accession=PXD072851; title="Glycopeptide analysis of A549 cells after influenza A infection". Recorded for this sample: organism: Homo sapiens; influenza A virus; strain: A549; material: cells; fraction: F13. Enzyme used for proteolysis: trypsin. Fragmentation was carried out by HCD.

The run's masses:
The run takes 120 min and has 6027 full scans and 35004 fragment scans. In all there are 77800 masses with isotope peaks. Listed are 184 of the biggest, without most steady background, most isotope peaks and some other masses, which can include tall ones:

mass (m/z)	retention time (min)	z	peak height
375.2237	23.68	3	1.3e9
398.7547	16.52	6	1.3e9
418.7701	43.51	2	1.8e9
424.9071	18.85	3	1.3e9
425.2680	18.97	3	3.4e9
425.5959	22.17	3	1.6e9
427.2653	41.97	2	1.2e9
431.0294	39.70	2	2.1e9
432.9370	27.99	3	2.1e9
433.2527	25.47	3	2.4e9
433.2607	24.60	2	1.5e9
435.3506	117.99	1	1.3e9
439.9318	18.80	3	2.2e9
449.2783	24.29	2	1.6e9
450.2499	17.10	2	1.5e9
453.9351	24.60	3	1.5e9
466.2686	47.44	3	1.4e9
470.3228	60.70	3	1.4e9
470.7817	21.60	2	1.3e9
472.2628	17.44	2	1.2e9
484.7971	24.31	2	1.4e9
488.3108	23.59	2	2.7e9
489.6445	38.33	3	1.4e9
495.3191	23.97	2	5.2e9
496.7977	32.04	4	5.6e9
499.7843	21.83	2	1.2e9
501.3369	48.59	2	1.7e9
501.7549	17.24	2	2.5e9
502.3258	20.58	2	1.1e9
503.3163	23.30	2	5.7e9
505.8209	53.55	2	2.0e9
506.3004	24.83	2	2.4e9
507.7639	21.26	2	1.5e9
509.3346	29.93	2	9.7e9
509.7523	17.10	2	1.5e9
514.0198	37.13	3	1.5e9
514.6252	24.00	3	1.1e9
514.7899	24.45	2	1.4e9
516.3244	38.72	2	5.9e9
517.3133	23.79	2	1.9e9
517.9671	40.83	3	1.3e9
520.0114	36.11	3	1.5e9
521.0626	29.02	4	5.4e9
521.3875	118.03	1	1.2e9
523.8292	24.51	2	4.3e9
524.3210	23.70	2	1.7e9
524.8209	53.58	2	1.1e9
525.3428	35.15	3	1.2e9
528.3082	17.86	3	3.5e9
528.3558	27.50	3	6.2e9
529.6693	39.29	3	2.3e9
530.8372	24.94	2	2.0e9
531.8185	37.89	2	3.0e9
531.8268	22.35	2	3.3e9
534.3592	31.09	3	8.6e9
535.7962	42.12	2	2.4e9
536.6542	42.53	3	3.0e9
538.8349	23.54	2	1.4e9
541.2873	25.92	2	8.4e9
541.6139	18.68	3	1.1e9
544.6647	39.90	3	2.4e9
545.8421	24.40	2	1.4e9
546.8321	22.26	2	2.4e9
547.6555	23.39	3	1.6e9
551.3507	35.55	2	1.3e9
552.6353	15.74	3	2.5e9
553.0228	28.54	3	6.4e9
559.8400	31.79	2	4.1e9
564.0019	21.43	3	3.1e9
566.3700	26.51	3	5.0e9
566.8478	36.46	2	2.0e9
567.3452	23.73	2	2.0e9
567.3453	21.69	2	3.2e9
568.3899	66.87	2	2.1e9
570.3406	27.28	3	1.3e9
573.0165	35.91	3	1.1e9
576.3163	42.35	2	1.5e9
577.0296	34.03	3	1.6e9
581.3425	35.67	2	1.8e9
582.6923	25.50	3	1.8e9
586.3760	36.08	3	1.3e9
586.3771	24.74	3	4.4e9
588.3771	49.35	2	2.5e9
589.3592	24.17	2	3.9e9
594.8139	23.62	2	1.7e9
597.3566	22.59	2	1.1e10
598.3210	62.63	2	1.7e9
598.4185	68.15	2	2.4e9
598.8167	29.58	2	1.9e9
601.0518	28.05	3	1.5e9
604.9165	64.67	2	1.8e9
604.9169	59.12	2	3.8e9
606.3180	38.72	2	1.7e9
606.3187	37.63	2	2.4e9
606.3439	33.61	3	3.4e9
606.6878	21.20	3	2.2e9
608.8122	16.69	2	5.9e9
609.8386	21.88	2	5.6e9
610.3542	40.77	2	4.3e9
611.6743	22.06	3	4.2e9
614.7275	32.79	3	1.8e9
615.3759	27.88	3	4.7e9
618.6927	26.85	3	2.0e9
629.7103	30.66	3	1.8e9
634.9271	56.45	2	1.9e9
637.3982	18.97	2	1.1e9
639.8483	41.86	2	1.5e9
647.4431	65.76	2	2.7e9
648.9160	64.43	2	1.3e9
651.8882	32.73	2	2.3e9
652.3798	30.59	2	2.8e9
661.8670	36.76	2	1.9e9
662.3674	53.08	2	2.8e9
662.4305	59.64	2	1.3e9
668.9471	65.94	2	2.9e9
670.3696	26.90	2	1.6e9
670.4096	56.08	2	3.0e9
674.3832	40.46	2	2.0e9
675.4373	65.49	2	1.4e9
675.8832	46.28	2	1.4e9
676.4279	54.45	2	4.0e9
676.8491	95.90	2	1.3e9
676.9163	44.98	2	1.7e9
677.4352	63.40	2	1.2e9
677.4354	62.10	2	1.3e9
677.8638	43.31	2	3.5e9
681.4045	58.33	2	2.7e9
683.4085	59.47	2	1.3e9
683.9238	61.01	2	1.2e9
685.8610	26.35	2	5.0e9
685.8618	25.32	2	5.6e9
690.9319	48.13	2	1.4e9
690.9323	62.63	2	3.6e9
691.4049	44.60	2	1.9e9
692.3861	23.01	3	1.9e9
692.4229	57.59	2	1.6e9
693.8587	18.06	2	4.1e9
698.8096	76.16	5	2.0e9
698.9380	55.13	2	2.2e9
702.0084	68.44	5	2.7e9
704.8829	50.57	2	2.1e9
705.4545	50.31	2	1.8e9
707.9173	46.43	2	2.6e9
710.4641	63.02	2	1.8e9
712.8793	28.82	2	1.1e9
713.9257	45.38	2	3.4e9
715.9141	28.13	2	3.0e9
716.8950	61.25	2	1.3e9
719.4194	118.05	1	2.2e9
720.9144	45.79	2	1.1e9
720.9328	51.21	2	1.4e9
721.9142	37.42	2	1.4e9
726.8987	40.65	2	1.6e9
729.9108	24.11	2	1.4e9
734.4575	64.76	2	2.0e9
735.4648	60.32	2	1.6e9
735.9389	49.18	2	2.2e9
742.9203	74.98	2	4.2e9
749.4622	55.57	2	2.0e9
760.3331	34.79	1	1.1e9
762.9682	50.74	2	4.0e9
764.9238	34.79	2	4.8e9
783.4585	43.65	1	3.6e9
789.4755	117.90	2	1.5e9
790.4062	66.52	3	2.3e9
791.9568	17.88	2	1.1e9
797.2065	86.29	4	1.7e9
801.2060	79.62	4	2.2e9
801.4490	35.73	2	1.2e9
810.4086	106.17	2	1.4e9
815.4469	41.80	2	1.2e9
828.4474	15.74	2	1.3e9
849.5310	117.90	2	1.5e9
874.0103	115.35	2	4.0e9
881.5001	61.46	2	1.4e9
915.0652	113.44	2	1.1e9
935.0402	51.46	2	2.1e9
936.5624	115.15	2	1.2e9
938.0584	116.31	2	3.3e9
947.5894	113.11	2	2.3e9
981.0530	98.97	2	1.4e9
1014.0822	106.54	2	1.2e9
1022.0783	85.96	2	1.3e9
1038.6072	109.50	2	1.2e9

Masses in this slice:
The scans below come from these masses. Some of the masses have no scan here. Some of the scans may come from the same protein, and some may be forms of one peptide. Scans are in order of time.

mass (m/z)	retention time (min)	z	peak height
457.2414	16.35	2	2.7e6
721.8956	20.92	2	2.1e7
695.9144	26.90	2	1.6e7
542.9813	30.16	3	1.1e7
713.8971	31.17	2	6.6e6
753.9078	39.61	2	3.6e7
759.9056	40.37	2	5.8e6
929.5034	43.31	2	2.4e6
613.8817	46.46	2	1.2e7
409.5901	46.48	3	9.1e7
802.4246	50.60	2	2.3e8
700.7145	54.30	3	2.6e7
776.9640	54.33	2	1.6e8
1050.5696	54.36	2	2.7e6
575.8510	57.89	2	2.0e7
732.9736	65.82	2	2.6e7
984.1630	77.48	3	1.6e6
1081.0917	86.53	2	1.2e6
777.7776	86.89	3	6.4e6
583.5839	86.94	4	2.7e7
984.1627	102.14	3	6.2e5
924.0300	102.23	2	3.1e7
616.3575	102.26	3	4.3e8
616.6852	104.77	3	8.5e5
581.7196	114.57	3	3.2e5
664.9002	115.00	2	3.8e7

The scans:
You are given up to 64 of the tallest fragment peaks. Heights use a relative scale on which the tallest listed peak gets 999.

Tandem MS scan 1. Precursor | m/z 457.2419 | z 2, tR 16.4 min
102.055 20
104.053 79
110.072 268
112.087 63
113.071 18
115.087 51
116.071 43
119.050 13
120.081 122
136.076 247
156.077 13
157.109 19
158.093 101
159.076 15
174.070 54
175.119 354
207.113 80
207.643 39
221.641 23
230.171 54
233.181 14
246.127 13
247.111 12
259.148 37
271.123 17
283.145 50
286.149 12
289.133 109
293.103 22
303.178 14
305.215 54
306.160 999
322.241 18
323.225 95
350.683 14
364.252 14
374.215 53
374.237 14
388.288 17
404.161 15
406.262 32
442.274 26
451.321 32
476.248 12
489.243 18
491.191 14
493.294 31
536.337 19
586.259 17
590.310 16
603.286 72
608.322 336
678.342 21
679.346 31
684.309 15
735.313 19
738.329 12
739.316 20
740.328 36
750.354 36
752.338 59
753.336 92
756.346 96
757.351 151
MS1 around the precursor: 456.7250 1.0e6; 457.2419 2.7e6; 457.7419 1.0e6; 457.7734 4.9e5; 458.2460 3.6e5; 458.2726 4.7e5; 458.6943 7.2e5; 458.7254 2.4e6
Ion assignments: no assignments
Assignment: unidentified

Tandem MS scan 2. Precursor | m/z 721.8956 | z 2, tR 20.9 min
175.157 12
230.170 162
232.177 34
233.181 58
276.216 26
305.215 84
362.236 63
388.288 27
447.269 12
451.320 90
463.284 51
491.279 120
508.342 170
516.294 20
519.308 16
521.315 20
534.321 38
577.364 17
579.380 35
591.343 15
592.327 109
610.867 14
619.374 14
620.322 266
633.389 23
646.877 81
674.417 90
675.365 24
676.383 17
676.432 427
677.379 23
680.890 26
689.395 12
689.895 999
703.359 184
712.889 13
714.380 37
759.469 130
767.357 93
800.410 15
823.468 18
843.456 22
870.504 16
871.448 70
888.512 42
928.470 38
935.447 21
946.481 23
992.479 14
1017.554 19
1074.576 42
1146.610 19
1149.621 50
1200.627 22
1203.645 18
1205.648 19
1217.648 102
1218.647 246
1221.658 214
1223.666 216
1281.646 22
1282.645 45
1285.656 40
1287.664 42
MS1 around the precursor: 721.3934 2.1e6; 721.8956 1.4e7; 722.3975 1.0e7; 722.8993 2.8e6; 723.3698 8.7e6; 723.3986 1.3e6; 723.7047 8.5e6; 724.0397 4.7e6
Ion assignments:
y1: 451.320
y2: 508.342
y3: 579.380
y4: 676.432
y5: 823.468
b1: 362.236
b2: 491.279
b3: 620.322
b4: 767.357
b6: 935.447
y5-CH4SO: 759.469
y6-CH4SO: 888.512
y7-CH4SO: 1017.554
b4-CH4SO: 703.359
b5-CH4SO: 800.410
b6-CH4SO: 871.448
b7-CH4SO: 928.470
a2: 463.284
a3: 592.327
precursor-CH4SO 2+: 689.895
precursor-H2O 2+: 712.889
tag ion: 305.215
Assignment: (tmtpro)-GEEM(ox)PAGK(tmtpro)
Confidence: 0.99
Protein: RNA exonuclease 4 (REXO4, Q9GZR2)

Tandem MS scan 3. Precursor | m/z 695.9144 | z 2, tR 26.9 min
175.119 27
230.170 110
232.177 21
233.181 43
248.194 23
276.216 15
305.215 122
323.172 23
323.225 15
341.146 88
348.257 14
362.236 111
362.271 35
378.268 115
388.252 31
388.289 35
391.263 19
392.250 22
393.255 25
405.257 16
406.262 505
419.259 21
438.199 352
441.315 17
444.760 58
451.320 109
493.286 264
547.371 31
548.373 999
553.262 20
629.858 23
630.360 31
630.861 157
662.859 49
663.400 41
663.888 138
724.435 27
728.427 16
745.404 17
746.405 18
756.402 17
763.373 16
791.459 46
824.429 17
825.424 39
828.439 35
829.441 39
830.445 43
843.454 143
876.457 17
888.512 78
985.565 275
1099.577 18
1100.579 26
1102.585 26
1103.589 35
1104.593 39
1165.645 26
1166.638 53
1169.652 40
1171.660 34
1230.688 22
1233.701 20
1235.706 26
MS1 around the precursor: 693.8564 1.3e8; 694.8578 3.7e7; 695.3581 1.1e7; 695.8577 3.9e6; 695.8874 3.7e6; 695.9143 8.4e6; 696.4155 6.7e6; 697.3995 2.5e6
Ion assignments:
y1: 451.320
y2: 548.373
y3: 663.400
y5: 791.459
y6: 888.512
y6 2+: 444.760
y7: 985.565
y7 2+: 493.286
b1: 406.262
b5: 728.427
b6: 843.454
a1: 378.268
int PPGA: 323.172
int PGAD: 341.146
int PPGAD: 438.199
tag ion: 305.215
Assignment: (tmtpro)-TPPGADPK(tmtpro)
Confidence: 0.99
Protein: Anaphase-promoting complex subunit 10 (ANAPC10, Q9UM13)

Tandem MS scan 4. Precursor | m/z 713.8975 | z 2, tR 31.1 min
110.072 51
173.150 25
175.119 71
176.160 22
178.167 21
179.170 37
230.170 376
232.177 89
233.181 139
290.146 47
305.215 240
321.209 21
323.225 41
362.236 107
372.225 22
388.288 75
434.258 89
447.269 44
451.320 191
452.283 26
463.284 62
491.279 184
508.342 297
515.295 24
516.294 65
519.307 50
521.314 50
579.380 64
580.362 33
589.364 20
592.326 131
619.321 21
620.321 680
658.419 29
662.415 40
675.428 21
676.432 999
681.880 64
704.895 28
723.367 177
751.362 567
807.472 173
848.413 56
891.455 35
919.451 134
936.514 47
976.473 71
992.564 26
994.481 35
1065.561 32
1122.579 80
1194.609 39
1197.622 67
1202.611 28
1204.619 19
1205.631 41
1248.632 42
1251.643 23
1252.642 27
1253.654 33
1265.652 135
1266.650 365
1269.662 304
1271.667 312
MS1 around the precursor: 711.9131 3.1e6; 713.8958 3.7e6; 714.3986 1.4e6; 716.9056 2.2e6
Relative to scan 2, this peptide measures about 16.00 Da lighter. Shared peaks include scan 2's b1, b2, b3, y1, y2, y3 and y4. Moved by the same mass: scan 2's b4 to 751.362, b6 to 919.451, y5 to 807.472.
Ion assignments:
y1: 451.320
y2: 508.342
y3: 579.380
y4: 676.432
y5: 807.472
y6: 936.514
y7: 1065.561
b1: 362.236
b2: 491.279
b3: 620.321
b4: 751.362
b5: 848.413
b6: 919.451
b7: 976.473
y4-H2O: 658.419
a2: 463.284
a3: 592.326
a4: 723.367
a6: 891.455
precursor-H2O 2+: 704.895
tag ion: 305.215
Assignment: (tmtpro)-GEEMPAGK(tmtpro)
Confidence: 0.99
Protein: RNA exonuclease 4 (REXO4, Q9GZR2)

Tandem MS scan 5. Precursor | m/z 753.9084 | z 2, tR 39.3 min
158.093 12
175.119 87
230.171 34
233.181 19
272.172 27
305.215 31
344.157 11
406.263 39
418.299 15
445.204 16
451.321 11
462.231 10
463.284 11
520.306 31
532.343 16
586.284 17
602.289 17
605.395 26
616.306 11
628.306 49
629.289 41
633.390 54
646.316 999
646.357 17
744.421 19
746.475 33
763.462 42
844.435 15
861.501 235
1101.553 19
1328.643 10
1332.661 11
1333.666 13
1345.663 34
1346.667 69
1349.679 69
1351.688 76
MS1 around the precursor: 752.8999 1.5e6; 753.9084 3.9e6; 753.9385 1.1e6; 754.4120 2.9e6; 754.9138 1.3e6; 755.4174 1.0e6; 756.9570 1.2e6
Ion assignments:
y1: 175.119
y4: 462.231
y6: 646.316
y11: 1101.553
b1: 406.263
b2: 463.284
b3: 520.306
b4: 633.390
b5: 746.475
b6: 861.501
y1-NH3: 158.093
y3-NH3: 344.157
y4-NH3: 445.204
y6-H2O: 628.306
y6-NH3: 629.289
a4: 605.395
tag ion: 305.215
Assignment: (tmtpro)-TGGIIDPSTGER
Confidence: 0.99
Protein: Plectin (PLEC, Q15149)

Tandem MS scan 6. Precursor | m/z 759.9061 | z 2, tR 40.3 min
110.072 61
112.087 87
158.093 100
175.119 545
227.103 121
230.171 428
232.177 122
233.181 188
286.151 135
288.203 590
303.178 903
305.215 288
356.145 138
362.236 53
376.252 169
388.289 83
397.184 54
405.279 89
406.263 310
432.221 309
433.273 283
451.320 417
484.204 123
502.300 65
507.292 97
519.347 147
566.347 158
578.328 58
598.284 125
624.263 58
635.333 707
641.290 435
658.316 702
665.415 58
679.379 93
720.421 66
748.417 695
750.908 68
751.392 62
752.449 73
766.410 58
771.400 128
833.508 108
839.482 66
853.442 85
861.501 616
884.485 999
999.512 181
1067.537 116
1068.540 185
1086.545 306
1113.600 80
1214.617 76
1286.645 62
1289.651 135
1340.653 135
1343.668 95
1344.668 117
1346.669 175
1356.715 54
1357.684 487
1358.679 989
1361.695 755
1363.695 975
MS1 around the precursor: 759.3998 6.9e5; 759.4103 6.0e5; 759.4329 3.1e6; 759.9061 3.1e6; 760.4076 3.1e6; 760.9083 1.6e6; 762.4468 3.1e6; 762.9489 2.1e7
Ion assignments:
y1: 175.119
y2: 303.178
y3: 432.221
y5: 658.316
y6: 771.400
y7: 884.485
y8: 999.512
y9: 1086.545
b1: 433.273
b3: 635.333
b4: 748.417
b5: 861.501
y1-NH3: 158.093
y2-NH3: 286.151
y5-NH3: 641.290
y9-H2O: 1068.540
b2-H2O: 502.300
a1: 405.279
a4: 720.421
a5: 833.508
precursor-H2O 2+: 750.908
precursor-NH3 2+: 751.392
int PE: 227.103
int PEE: 356.145
int PEEQ: 484.204
imm(R-NH3): 112.087
tag ion: 305.215
Assignment: (tmtpro)-QSDLIPEEQR
Confidence: 0.99
Protein: Plectin (PLEC, Q15149)

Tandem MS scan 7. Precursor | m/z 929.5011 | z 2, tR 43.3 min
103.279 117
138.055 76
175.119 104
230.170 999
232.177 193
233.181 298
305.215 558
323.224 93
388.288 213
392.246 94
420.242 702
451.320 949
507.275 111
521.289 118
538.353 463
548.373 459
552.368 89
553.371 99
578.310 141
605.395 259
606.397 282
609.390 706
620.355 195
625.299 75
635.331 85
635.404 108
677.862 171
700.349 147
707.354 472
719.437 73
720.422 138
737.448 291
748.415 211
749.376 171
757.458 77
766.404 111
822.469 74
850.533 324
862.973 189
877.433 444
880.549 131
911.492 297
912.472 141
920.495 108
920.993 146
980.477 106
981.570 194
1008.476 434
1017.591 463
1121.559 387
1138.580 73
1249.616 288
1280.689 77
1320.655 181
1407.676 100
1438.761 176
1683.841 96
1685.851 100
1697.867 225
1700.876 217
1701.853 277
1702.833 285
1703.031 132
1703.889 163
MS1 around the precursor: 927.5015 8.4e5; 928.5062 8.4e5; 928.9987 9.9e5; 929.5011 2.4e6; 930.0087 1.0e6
Ion assignments:
y1: 451.320
y2: 538.353
y3: 609.390
y4: 737.448
y5: 850.533
y6: 981.570
y9: 1280.689
y11: 1438.761
b1: 420.242
b3: 578.310
b4: 635.331
b5: 749.376
b6: 877.433
b7: 1008.476
b8: 1121.559
b9: 1249.616
b10: 1320.655
b11: 1407.676
y4-H2O: 719.437
y4-NH3: 720.422
a1: 392.246
a7: 980.477
precursor-H2O 2+: 920.495
precursor-NH3 2+: 920.993
tag ion: 305.215
Assignment: (tmtpro)-DGTGNQMLQASK(tmtpro)
Confidence: 0.99
Protein: a variant or close relative of Intermembrane lipid transfer protein VPS13A (VPS13A, Q96RL7)

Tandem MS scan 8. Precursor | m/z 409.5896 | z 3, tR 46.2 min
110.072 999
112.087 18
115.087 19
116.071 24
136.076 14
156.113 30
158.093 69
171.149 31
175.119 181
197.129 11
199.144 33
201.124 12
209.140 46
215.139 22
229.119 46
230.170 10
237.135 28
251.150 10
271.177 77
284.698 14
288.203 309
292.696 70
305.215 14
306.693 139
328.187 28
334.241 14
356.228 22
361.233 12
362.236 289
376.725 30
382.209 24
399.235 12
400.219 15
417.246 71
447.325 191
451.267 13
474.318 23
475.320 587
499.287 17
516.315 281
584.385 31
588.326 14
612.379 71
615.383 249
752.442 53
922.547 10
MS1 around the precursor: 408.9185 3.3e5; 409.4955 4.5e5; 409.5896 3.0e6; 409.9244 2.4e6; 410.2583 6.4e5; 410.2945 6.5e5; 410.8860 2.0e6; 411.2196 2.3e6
Ion assignments:
y1: 175.119
y2: 288.203
y3: 417.246
y4: 516.315
y5: 615.383
y6: 752.442
y6 2+: 376.725
b1: 362.236
b2: 475.320
b3: 612.379
b3 2+: 306.693
b4 2+: 356.228
y1-NH3: 158.093
y2-NH3: 271.177
y3-H2O: 399.235
y3-NH3: 400.219
y4-NH3: 499.287
a1: 334.241
a2: 447.325
a3: 584.385
int VV-CO: 171.149
int VV: 199.144
int VE-CO: 201.124
int HV-CO: 209.140
int VE: 229.119
int HV: 237.135
int LH: 251.150
int VVE: 328.187
imm(H): 110.072
imm(R-NH3): 112.087
tag ion: 305.215
Assignment: (tmtpro)-GLHVVEIR
Confidence: 0.99
Protein: Small ribosomal subunit protein uS5m (MRPS5, P82675)

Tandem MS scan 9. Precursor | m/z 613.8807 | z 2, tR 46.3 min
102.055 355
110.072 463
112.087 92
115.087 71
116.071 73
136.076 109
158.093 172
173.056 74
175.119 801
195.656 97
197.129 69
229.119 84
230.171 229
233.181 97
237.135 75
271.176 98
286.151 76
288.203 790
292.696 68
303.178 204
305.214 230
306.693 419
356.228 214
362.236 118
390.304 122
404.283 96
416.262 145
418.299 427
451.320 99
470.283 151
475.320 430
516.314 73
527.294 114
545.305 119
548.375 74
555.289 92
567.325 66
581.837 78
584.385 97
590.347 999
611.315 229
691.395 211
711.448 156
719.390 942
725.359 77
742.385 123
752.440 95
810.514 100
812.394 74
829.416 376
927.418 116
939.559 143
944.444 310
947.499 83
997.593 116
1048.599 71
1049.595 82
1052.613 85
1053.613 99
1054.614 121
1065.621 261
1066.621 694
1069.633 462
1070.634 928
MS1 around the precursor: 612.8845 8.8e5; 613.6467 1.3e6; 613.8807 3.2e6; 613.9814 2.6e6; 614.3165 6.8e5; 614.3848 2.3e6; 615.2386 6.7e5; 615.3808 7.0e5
The same neutral mass as scan 8, at another charge and at about the same time. The peaks in common include that scan's b1, b2, b4 2+, y1, y2, y4 and y6.
Ion assignments:
y1: 175.119
y2: 288.203
y4: 516.314
y6: 752.440
b1: 362.236
b2: 475.320
b4: 711.448
b4 2+: 356.228
b5: 810.514
b6: 939.559
b6 2+: 470.283
y1-NH3: 158.093
y2-NH3: 271.176
a3: 584.385
imm(E): 102.055
imm(H): 110.072
imm(R-NH3): 112.087
tag ion: 305.214
Assignment: (tmtpro)-GLHVVEIR
Confidence: 0.99
Protein: Small ribosomal subunit protein uS5m (MRPS5, P82675)

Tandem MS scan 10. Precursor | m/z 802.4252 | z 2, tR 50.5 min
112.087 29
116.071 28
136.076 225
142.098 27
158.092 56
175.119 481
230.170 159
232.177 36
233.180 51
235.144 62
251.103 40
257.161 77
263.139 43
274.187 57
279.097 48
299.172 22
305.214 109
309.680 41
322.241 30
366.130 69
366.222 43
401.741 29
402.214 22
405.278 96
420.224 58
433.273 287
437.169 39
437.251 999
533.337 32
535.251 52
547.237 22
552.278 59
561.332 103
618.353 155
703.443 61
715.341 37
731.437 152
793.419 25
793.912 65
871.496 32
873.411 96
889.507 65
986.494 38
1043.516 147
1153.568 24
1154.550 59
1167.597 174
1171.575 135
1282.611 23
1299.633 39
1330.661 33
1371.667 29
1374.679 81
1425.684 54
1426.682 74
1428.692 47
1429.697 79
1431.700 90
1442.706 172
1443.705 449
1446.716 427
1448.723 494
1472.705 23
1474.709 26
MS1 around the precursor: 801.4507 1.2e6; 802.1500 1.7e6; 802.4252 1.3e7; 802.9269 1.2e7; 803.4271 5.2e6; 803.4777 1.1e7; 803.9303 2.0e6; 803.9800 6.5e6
Ion assignments:
y1: 175.119
y2: 274.187
y3: 437.251
y4: 552.278
y5: 715.341
y7: 873.411
y8: 986.494
y9: 1043.516
y10: 1171.575
b1: 433.273
b2: 561.332
b3: 618.353
b4: 731.437
b6: 889.507
b8: 1167.597
b9: 1330.661
y1-NH3: 158.092
y2-NH3: 257.161
y3-NH3: 420.224
y4-NH3: 535.251
y10-H2O: 1153.568
y10-NH3: 1154.550
b6-H2O: 871.496
a1: 405.278
a2: 533.337
a4: 703.443
precursor-H2O 2+: 793.419
precursor-NH3 2+: 793.912
int YV-CO: 235.144
int SY: 251.103
int YV: 263.139
int YD: 279.097
int QGL: 299.172
int SYD: 366.130
int ASYD: 437.169
imm(R-NH3): 112.087
imm(Y): 136.076
tag ion: 305.214
Assignment: (tmtpro)-QQGLASYDYVR
Confidence: 0.99
Protein: Plectin (PLEC, Q15149)

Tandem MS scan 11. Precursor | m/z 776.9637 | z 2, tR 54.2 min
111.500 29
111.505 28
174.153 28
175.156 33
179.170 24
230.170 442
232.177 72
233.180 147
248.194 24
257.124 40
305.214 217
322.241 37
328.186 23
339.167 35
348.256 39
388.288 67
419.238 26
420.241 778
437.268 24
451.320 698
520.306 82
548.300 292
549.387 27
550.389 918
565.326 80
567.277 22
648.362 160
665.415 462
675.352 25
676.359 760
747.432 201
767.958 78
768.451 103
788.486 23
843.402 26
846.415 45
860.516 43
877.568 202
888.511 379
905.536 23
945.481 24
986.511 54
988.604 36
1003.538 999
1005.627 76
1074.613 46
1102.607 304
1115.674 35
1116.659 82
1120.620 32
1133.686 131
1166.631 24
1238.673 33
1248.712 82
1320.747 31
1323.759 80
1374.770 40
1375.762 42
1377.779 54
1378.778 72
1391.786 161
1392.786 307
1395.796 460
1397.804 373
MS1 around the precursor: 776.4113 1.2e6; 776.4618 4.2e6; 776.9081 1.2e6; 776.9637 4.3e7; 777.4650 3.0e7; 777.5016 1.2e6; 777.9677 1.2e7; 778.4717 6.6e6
Ion assignments:
y1: 451.320
y2: 550.389
y3: 665.415
y5: 877.568
y6: 1005.627
y7: 1133.686
b1: 420.241
b2: 548.300
b3: 676.359
b5: 888.511
b6: 1003.538
b7: 1102.607
y6-NH3: 988.604
y7-H2O: 1115.674
y7-NH3: 1116.659
b6-NH3: 986.511
a2: 520.306
a3: 648.362
a5: 860.516
a7: 1074.613
precursor-H2O 2+: 767.958
precursor-NH3 2+: 768.451
int QQ: 257.124
int VLD: 328.186
tag ion: 305.214
Assignment: (tmtpro)-DQQVLDVK(tmtpro)
Confidence: 0.99
Protein: SUMO-activating enzyme subunit 2 (UBA2, Q9UBT2)

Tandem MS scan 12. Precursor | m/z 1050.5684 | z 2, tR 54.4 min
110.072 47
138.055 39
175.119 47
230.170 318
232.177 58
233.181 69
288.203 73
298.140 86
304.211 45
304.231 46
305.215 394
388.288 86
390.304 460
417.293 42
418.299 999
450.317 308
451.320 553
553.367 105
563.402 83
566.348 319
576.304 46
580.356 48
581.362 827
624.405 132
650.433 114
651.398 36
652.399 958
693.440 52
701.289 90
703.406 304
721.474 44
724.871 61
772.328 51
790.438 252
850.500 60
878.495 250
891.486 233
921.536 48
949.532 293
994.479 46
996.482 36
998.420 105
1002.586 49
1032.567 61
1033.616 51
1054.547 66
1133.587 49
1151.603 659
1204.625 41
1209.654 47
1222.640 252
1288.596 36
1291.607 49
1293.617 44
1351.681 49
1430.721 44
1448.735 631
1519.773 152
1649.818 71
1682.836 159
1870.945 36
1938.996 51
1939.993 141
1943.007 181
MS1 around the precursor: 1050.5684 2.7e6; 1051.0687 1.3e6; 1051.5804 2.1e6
Ion assignments:
y1: 451.320
y2: 566.348
y3: 703.406
y4: 790.438
y5: 891.486
y6: 1054.547
y7: 1151.603
y7 2+: 576.304
y8: 1222.640
y9: 1351.681
y10: 1448.735
y10 2+: 724.871
y11: 1519.773
y12: 1682.836
b1: 418.299
b2: 581.362
b3: 652.399
b5: 878.495
b6: 949.532
b8: 1209.654
b12: 1649.818
y7-H2O: 1133.587
y8-H2O: 1204.625
y10-H2O: 1430.721
a1: 390.304
a2: 553.367
a3: 624.405
a5: 850.500
a6: 921.536
int APE: 298.140
int PYTSHD: 701.289
imm(H): 110.072
tag ion: 305.215
Assignment: (tmtpro)-IYAPEAPYTSHDK(tmtpro)
Confidence: 0.99
Protein: Sister chromatid cohesion protein PDS5 homolog A (PDS5A, Q29RF7)

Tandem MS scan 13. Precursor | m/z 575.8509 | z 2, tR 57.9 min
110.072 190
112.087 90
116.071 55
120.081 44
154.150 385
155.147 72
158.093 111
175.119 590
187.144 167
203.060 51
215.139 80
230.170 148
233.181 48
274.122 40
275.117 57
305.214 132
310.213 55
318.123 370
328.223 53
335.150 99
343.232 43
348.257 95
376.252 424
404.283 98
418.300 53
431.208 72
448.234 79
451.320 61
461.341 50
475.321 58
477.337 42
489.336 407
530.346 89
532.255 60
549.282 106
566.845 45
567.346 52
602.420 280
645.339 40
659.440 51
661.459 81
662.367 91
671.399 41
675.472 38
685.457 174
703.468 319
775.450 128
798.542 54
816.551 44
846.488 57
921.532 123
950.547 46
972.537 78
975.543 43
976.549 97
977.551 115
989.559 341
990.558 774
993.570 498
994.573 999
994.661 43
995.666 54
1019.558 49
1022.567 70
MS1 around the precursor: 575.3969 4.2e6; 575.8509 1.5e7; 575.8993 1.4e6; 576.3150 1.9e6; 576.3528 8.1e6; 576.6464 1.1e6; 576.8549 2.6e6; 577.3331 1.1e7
Ion assignments:
y1: 175.119
y2: 335.150
y3: 448.234
y4: 549.282
y5: 662.367
y6: 775.450
b1: 376.252
b2: 489.336
b3: 602.420
b4: 703.468
b5: 816.551
y1-NH3: 158.093
y2-NH3: 318.123
y3-NH3: 431.208
y4-NH3: 532.255
y5-NH3: 645.339
b4-H2O: 685.457
b5-H2O: 798.542
a1: 348.257
a2: 461.341
a4: 675.472
precursor-H2O 2+: 566.845
int IIT-H2O: 310.213
int IIT: 328.223
imm(R-NH3): 112.087
tag ion: 305.214
precursor-H2O 2+ iso1: 567.346
Assignment: (tmtpro)-AIITIC(cam)R
Confidence: 0.99
Protein: Small ribosomal subunit protein uS5m (MRPS5, P82675)

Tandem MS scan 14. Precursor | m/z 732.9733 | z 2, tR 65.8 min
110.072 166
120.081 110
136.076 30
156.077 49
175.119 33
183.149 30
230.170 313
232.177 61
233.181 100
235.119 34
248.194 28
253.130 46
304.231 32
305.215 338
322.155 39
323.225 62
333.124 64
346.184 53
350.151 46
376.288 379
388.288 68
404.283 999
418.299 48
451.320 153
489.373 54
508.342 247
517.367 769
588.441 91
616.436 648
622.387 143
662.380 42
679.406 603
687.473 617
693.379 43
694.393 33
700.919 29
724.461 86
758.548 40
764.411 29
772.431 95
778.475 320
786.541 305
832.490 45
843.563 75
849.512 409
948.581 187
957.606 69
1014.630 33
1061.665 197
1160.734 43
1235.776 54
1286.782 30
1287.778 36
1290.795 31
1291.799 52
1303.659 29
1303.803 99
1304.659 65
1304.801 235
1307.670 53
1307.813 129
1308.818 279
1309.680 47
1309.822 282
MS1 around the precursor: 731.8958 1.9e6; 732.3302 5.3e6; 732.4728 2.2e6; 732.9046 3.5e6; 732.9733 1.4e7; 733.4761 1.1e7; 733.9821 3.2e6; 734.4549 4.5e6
Ion assignments:
y1: 451.320
y2: 508.342
y3: 622.387
y4: 679.406
y5: 778.475
y6: 849.512
y7: 948.581
y8: 1061.665
b1: 404.283
b2: 517.367
b3: 616.436
b4: 687.473
b5: 786.541
b6: 843.563
b7: 957.606
b8: 1014.630
y4-NH3: 662.380
y6-NH3: 832.490
a1: 376.288
a2: 489.373
a3: 588.441
a5: 758.548
precursor-NH3 2+: 724.461
tag ion: 305.215
Assignment: (tmtpro)-VLVAVGNGK(tmtpro)
Confidence: 0.99
Protein: Small ribosomal subunit protein uS5m (MRPS5, P82675)

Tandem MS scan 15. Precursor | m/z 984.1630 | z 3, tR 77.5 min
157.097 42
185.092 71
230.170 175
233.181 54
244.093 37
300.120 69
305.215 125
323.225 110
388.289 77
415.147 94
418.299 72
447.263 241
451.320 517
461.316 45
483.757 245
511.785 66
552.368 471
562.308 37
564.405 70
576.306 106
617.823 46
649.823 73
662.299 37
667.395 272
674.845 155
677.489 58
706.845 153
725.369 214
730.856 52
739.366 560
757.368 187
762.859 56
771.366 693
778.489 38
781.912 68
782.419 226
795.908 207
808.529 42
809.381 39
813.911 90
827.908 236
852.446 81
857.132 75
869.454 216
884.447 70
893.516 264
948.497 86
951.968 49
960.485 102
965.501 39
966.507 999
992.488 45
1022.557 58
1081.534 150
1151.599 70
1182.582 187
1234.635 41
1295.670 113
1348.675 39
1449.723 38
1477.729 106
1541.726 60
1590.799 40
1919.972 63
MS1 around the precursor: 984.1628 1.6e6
Ion assignments:
y1: 451.320
y2: 552.368
y3: 667.395
y4: 782.419
y5: 869.454
y6: 966.507
y6 2+: 483.757
y7: 1081.534
y8: 1182.582
y9: 1295.670
b1: 461.316
b4: 778.489
b5: 893.516
b5 2+: 447.263
b6: 1022.557
b6 2+: 511.785
b7: 1151.599
b7 2+: 576.306
b8 2+: 649.823
b9 2+: 706.845
b10: 1541.726
b10 2+: 771.366
b11 2+: 827.908
b12 2+: 884.447
b14 2+: 992.488
y6-H2O: 948.497
b8-CH4SO: 1234.635
b9-CH4SO: 1348.675
b10-CH4SO: 1477.729
b10-NH3 2+: 762.859
b14-CH4SO: 1919.972
int PS-CO: 157.097
int PS: 185.092
int NE: 244.093
int DPS: 300.120
int DPSD: 415.147
tag ion: 305.215
Assignment: (tmtpro)-RGLFDEEM(ox)NEILTDPSDDTK(tmtpro) isolated at M+1
Confidence: 0.99
Protein: Plectin (PLEC, Q15149)

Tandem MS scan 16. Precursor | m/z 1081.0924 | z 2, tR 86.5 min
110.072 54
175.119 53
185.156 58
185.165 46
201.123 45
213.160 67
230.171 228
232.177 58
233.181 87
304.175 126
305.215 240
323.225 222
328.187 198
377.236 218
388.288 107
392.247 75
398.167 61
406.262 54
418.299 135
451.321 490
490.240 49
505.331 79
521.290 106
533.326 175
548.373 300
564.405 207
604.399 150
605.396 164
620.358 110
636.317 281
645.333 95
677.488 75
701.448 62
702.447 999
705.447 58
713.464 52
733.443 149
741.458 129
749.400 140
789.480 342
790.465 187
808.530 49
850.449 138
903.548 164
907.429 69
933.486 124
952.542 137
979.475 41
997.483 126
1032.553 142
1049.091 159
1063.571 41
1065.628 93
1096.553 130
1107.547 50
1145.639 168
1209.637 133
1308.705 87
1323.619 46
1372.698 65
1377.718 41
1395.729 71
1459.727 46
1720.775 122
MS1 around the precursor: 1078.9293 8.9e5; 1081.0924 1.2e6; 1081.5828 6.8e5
Ion assignments:
y1: 451.321
y2: 548.373
y3: 605.396
y4: 702.447
y5: 789.480
y6: 952.542
y7: 1065.628
b1: 406.262
b2: 521.290
b3: 636.317
b4: 749.400
b5: 850.449
b6: 997.483
b7: 1096.553
b8: 1209.637
b9: 1372.698
b10: 1459.727
b6-CH4SO: 933.486
b6-H2O: 979.475
b7-CH4SO: 1032.553
b8-CH4SO: 1145.639
b9-CH4SO: 1308.705
b10-CH4SO: 1395.729
precursor-CH4SO 2+: 1049.091
int VL-CO: 185.165
int VL: 213.160
tag ion: 305.215
Assignment: (tmtpro)-TDDLTM(ox)VLYSPGPK(tmtpro)
Confidence: 0.99
Protein: Intermembrane lipid transfer protein VPS13A (VPS13A, Q96RL7)

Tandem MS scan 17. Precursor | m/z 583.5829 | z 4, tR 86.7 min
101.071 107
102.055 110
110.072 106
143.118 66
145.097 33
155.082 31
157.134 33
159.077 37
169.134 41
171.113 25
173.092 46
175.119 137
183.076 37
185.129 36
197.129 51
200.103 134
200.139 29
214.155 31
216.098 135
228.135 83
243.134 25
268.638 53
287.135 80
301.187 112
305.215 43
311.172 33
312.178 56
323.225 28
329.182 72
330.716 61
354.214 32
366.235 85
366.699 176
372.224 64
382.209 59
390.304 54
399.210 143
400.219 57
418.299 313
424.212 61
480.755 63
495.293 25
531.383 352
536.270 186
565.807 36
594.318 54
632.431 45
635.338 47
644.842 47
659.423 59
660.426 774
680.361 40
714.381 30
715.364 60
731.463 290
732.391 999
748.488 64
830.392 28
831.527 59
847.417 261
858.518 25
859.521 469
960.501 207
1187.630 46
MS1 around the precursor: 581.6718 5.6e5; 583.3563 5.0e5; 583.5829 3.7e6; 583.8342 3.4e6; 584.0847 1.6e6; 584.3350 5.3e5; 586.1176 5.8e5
Ion assignments:
y1: 175.119
y2: 312.178
y3: 399.210
y4: 536.270
y4 2+: 268.638
y5: 635.338
y6: 732.391
y6 2+: 366.699
y7: 847.417
y7 2+: 424.212
y8: 960.501
y8 2+: 480.755
y10 2+: 565.807
y11: 1187.630
y11 2+: 594.318
y12 2+: 644.842
y13 2+: 680.361
b1: 418.299
b2: 531.383
b3: 660.426
b4: 731.463
b5: 859.521
y6-H2O: 714.381
y6-NH3: 715.364
y7-NH3: 830.392
a1: 390.304
a3: 632.431
a5: 831.527
int GI-CO: 143.118
int AT-CO: 145.097
int AT-H2O: 155.082
int IA-CO: 157.134
int TG: 159.077
int PV-CO: 169.134
int GI: 171.113
int AT: 173.092
int IA: 185.129
int PV: 197.129
int AQ: 200.103
int TGG: 216.098
int GGI: 228.135
int LE: 243.134
int ATGG: 287.135
int TGGI: 329.182
imm(Q): 101.071
imm(E): 102.055
imm(H): 110.072
tag ion: 305.215
Assignment: (tmtpro)-LLEAQIATGGIIDPVHSHR
Confidence: 0.99
Protein: Plectin (PLEC, Q15149) (or a close relative)

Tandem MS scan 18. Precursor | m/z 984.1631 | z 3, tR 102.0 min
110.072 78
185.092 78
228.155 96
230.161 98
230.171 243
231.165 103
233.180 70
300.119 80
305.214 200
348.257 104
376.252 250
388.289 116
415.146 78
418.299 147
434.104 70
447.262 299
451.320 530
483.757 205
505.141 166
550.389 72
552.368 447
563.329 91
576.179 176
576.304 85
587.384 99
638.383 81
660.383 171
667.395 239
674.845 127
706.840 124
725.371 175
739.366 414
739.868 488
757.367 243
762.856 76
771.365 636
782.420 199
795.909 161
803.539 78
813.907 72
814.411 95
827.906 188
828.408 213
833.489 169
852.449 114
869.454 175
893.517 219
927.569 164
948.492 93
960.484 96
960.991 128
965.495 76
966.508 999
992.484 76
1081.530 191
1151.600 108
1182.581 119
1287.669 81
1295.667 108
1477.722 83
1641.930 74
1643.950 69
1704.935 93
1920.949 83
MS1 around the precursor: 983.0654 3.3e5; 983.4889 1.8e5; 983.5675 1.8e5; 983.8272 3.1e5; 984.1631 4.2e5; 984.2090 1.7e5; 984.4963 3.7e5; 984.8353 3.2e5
Ion assignments:
y1: 451.320
y2: 552.368
y3: 667.395
y4: 782.420
y5: 869.454
y6: 966.508
y6 2+: 483.757
y7: 1081.530
y8: 1182.581
y9: 1295.667
b5: 893.517
b5 2+: 447.262
b7: 1151.600
b7 2+: 576.304
b9 2+: 706.840
b10 2+: 771.365
b11 2+: 827.906
b14 2+: 992.484
y6-H2O: 948.492
b10-CH4SO: 1477.722
b10-NH3 2+: 762.856
int PS: 185.092
int DPS: 300.119
int DPSD: 415.146
tag ion: 305.214
b11 2+ iso1: 828.408
Assignment: (tmtpro)-RGLFDEEM(ox)NEILTDPSDDTK(tmtpro) isolated at M+1
Confidence: 0.99
Protein: Plectin (PLEC, Q15149)

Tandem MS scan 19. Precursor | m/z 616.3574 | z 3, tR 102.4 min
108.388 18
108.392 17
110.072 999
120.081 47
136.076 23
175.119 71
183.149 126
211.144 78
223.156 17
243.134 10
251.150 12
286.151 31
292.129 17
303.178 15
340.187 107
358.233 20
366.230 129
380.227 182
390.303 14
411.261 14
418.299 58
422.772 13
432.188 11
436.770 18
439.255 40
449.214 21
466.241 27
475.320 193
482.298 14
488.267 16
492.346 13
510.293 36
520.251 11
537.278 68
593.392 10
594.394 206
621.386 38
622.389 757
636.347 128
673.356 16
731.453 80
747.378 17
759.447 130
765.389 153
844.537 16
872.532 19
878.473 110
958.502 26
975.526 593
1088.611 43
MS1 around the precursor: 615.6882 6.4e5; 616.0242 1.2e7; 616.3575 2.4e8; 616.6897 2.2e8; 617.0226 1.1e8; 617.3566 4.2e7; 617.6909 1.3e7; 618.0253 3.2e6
Ion assignments:
y1: 175.119
y2: 303.178
y3: 466.241
y4: 537.278
y5: 636.347
y6: 765.389
y7: 878.473
y8: 975.526
y8 2+: 488.267
y9: 1088.611
b1: 418.299
b2: 475.320
b3: 622.389
b4: 759.447
b4 2+: 380.227
b5: 872.532
b5 2+: 436.770
y2-NH3: 286.151
y3-NH3: 449.214
y4-NH3: 520.251
y6-H2O: 747.378
y8-NH3: 958.502
a1: 390.303
a3: 594.394
a4: 731.453
a5: 844.537
int LP-CO: 183.149
int LP: 211.144
int HL-CO: 223.156
int LE: 243.134
int HL: 251.150
int YQ: 292.129
int PLE: 340.187
int PLEV: 439.255
int PLEVA: 510.293
int PLEVAY: 673.356
imm(H): 110.072
imm(F): 120.081
imm(Y): 136.076
Assignment: (tmtpro)-LGFHLPLEVAYQR
Confidence: 0.99
Protein: Plectin (PLEC, Q15149)

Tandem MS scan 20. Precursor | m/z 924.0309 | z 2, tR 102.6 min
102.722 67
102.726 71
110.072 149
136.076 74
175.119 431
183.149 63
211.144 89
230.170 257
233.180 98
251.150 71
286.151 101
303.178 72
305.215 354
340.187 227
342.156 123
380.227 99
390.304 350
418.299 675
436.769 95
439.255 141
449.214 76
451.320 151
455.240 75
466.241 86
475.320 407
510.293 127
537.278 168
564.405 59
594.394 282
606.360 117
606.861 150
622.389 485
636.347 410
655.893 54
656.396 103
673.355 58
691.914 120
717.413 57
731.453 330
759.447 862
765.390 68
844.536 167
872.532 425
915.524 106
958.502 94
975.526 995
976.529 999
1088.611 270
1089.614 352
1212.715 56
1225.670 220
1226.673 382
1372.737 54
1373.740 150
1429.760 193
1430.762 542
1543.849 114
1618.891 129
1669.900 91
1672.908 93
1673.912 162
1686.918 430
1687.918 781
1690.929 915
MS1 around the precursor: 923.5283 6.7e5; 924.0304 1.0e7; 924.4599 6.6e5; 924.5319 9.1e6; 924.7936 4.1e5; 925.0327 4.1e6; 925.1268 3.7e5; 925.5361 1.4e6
Same neutral mass as scan 19, in a different charge state and at about the same time. Recurring here: that scan's y1, y2, y3, y4, y5, y6, y8 and y9.
Ion assignments:
y1: 175.119
y2: 303.178
y3: 466.241
y4: 537.278
y5: 636.347
y6: 765.390
y8: 975.526
y9: 1088.611
y10: 1225.670
y11: 1372.737
y12: 1429.760
b1: 418.299
b2: 475.320
b3: 622.389
b4: 759.447
b5: 872.532
b8 2+: 606.360
b9 2+: 655.893
y2-NH3: 286.151
y3-NH3: 449.214
y8-NH3: 958.502
a1: 390.304
a3: 594.394
a4: 731.453
a5: 844.536
precursor-NH3 2+: 915.524
int LP-CO: 183.149
int LP: 211.144
int HL: 251.150
int PLE: 340.187
int GFH: 342.156
int PLEV: 439.255
int GFHL: 455.240
int PLEVA: 510.293
int PLEVAY: 673.355
imm(H): 110.072
imm(Y): 136.076
tag ion: 305.215
b8 2+ iso1: 606.861
y8 iso1: 976.529
y9 iso1: 1089.614
Assignment: (tmtpro)-LGFHLPLEVAYQR
Confidence: 0.99
Protein: Plectin (PLEC, Q15149)

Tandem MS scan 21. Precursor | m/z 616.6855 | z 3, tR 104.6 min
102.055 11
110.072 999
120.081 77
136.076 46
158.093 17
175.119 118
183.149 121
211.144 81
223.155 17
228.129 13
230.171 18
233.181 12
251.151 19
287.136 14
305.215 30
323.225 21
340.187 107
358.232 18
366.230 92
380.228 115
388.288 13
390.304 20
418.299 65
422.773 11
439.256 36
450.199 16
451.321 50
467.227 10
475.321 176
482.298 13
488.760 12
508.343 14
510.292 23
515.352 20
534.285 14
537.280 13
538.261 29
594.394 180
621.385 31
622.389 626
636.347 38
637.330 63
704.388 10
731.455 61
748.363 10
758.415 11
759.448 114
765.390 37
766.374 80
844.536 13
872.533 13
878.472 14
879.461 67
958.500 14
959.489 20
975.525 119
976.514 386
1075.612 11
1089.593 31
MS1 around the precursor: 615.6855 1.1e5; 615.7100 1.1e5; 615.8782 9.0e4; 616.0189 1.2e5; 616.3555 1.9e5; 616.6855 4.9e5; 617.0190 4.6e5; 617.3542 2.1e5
Compared with scan 19, the neutral mass is about 0.98 Da heavier. Shared peaks include that scan's b1, b2, b3, b4, b4 2+, b5 and y1. Moved by the same mass: scan 19's y3 to 467.227, y4 to 538.261, y5 to 637.330, y6 to 766.374, y7 to 879.461.
Ion assignments:
y1: 175.119
y3: 467.227
y4: 538.261
y5: 637.330
y6: 766.374
y7: 879.461
y8: 976.514
y8 2+: 488.760
y9: 1089.593
b1: 418.299
b2: 475.321
b3: 622.389
b4: 759.448
b4 2+: 380.228
b5: 872.533
y1-NH3: 158.093
y2-NH3: 287.136
y3-NH3: 450.199
y6-H2O: 748.363
y8-H2O: 958.500
y8-NH3: 959.489
a1: 390.304
a3: 594.394
a4: 731.455
a5: 844.536
int LP-CO: 183.149
int LP: 211.144
int HL-CO: 223.155
int HL: 251.151
int PLE: 340.187
int PLEV: 439.256
int PLEVA: 510.292
imm(E): 102.055
imm(H): 110.072
imm(F): 120.081
imm(Y): 136.076
tag ion: 305.215
Assignment: (tmtpro)-LGFHLPLEVAYQ(deam)R
Confidence: 0.99
Protein: Plectin (PLEC, Q15149)

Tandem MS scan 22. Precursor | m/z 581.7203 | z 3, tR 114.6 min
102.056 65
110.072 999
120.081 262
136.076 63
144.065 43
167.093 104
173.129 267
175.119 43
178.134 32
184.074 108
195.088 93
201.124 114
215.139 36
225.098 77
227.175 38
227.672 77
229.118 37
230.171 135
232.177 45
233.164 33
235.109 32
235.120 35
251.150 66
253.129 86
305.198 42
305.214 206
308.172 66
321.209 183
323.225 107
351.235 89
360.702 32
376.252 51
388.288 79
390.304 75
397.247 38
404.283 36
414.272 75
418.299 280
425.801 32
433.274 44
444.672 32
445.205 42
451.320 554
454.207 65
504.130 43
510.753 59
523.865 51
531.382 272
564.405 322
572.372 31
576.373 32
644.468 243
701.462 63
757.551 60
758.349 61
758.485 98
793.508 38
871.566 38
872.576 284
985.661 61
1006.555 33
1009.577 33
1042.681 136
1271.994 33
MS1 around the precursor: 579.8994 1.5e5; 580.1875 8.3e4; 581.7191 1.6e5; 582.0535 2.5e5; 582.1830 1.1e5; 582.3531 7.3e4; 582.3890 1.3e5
Ion assignments:
y1: 451.320
y2: 564.405
y3: 701.462
y3 2+: 351.235
y4: 758.485
y5: 871.566
b1: 418.299
b2: 531.382
b3: 644.468
b4: 757.551
b5: 872.576
b6: 985.661
b7: 1042.681
a1: 390.304
int GH-CO: 167.093
int GH: 195.088
int LD-CO: 201.124
int LL: 227.175
int LD: 229.118
int HL: 251.150
int LGH: 308.172
imm(H): 110.072
tag ion: 305.214
Assignment: (tmtpro)-LLLLDLGHLK(tmtpro)
Confidence: 0.99
Protein: Intermembrane lipid transfer protein VPS13A (VPS13A, Q96RL7)

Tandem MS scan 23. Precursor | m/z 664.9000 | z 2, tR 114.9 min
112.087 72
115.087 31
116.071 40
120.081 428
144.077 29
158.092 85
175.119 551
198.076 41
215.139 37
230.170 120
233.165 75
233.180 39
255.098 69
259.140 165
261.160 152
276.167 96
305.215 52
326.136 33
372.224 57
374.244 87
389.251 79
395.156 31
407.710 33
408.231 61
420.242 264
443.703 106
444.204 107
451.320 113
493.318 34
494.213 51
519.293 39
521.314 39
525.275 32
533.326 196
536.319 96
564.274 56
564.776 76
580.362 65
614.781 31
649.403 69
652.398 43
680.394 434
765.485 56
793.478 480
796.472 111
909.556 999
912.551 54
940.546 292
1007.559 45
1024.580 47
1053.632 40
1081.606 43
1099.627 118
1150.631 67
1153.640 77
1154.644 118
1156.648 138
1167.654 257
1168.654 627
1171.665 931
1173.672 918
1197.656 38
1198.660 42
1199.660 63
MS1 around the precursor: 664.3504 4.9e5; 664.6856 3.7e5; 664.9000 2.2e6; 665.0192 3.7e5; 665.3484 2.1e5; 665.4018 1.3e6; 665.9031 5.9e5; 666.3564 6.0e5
Ion assignments:
y1: 175.119
y2: 276.167
y3: 389.251
y4: 536.319
y5: 649.403
y6: 796.472
y7: 909.556
b1: 420.242
b2: 533.326
b3: 680.394
b4: 793.478
b5: 940.546
b6: 1053.632
y1-NH3: 158.092
y2-NH3: 259.140
y3-NH3: 372.224
y4-NH3: 519.293
a3: 652.398
a4: 765.485
a5: 912.551
int IT: 215.139
int IF-CO: 233.165
int IF: 261.160
int IFL: 374.244
int FLF: 408.231
int IFLF: 521.314
imm(R-NH3): 112.087
imm(F): 120.081
tag ion: 305.215
Assignment: (tmtpro)-DIFLFITR
Confidence: 0.99
Protein: Sister chromatid cohesion protein PDS5 homolog A (PDS5A, Q29RF7)

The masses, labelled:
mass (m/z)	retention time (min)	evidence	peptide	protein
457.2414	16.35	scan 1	unknown	-
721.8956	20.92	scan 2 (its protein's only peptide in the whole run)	(tmtpro)-GEEM(ox)PAGK(tmtpro)	REXO4 (rests on one peptide)
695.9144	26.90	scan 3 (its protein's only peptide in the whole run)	(tmtpro)-TPPGADPK(tmtpro)	ANAPC10 (rests on one peptide)
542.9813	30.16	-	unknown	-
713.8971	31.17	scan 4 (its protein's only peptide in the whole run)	(tmtpro)-GEEMPAGK(tmtpro)	REXO4 (rests on one peptide)
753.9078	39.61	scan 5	(tmtpro)-TGGIIDPSTGER	PLEC
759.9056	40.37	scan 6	(tmtpro)-QSDLIPEEQR	PLEC
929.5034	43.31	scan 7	(tmtpro)-DGTGNQMLQASK(tmtpro)	a variant or close relative of VPS13A
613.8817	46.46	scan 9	(tmtpro)-GLHVVEIR	MRPS5
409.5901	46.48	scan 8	(tmtpro)-GLHVVEIR	MRPS5
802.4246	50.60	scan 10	(tmtpro)-QQGLASYDYVR	PLEC
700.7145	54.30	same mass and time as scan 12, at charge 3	(tmtpro)-IYAPEAPYTSHDK(tmtpro)	PDS5A
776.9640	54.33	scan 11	(tmtpro)-DQQVLDVK(tmtpro)	UBA2
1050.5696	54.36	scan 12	(tmtpro)-IYAPEAPYTSHDK(tmtpro)	PDS5A
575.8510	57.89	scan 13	(tmtpro)-AIITIC(cam)R	MRPS5
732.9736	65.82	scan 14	(tmtpro)-VLVAVGNGK(tmtpro)	MRPS5
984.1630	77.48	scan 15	(tmtpro)-RGLFDEEM(ox)NEILTDPSDDTK(tmtpro) isolated at M+1	PLEC
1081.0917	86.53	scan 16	(tmtpro)-TDDLTM(ox)VLYSPGPK(tmtpro)	VPS13A
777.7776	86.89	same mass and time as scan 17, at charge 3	(tmtpro)-LLEAQIATGGIIDPVHSHR	PLEC (or a close relative)
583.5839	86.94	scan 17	(tmtpro)-LLEAQIATGGIIDPVHSHR	PLEC (or a close relative)
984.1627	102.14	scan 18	(tmtpro)-RGLFDEEM(ox)NEILTDPSDDTK(tmtpro) isolated at M+1	PLEC
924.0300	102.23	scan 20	(tmtpro)-LGFHLPLEVAYQR	PLEC
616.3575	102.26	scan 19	(tmtpro)-LGFHLPLEVAYQR	PLEC
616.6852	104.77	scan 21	(tmtpro)-LGFHLPLEVAYQ(deam)R	PLEC
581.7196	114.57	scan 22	(tmtpro)-LLLLDLGHLK(tmtpro)	VPS13A
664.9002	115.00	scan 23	(tmtpro)-DIFLFITR	PDS5A

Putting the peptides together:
- Scans 5, 6, 10, 15, 17, 18, 19, 20 and 21: 6 peptides of Plectin (PLEC, Q15149). These scans cover residues 3601-3619, 3729-3738, 3771-3781, 3951-3963, 4206-4225 and 4455-4466 of its 4684 residues. 1 of the peptides could also come from a close relative.
- Scans 7, 16 and 22: 3 peptides of Intermembrane lipid transfer protein VPS13A (VPS13A, Q96RL7) or of its close relatives.
- Scans 8, 9, 13 and 14: 3 peptides of Small ribosomal subunit protein uS5m (MRPS5, P82675). These scans cover residues 243-251, 319-325 and 367-374 of its 430 residues.
- Scans 12 and 23: 2 peptides of Sister chromatid cohesion protein PDS5 homolog A (PDS5A, Q29RF7). These scans cover residues 100-112 and 115-122 of its 1337 residues.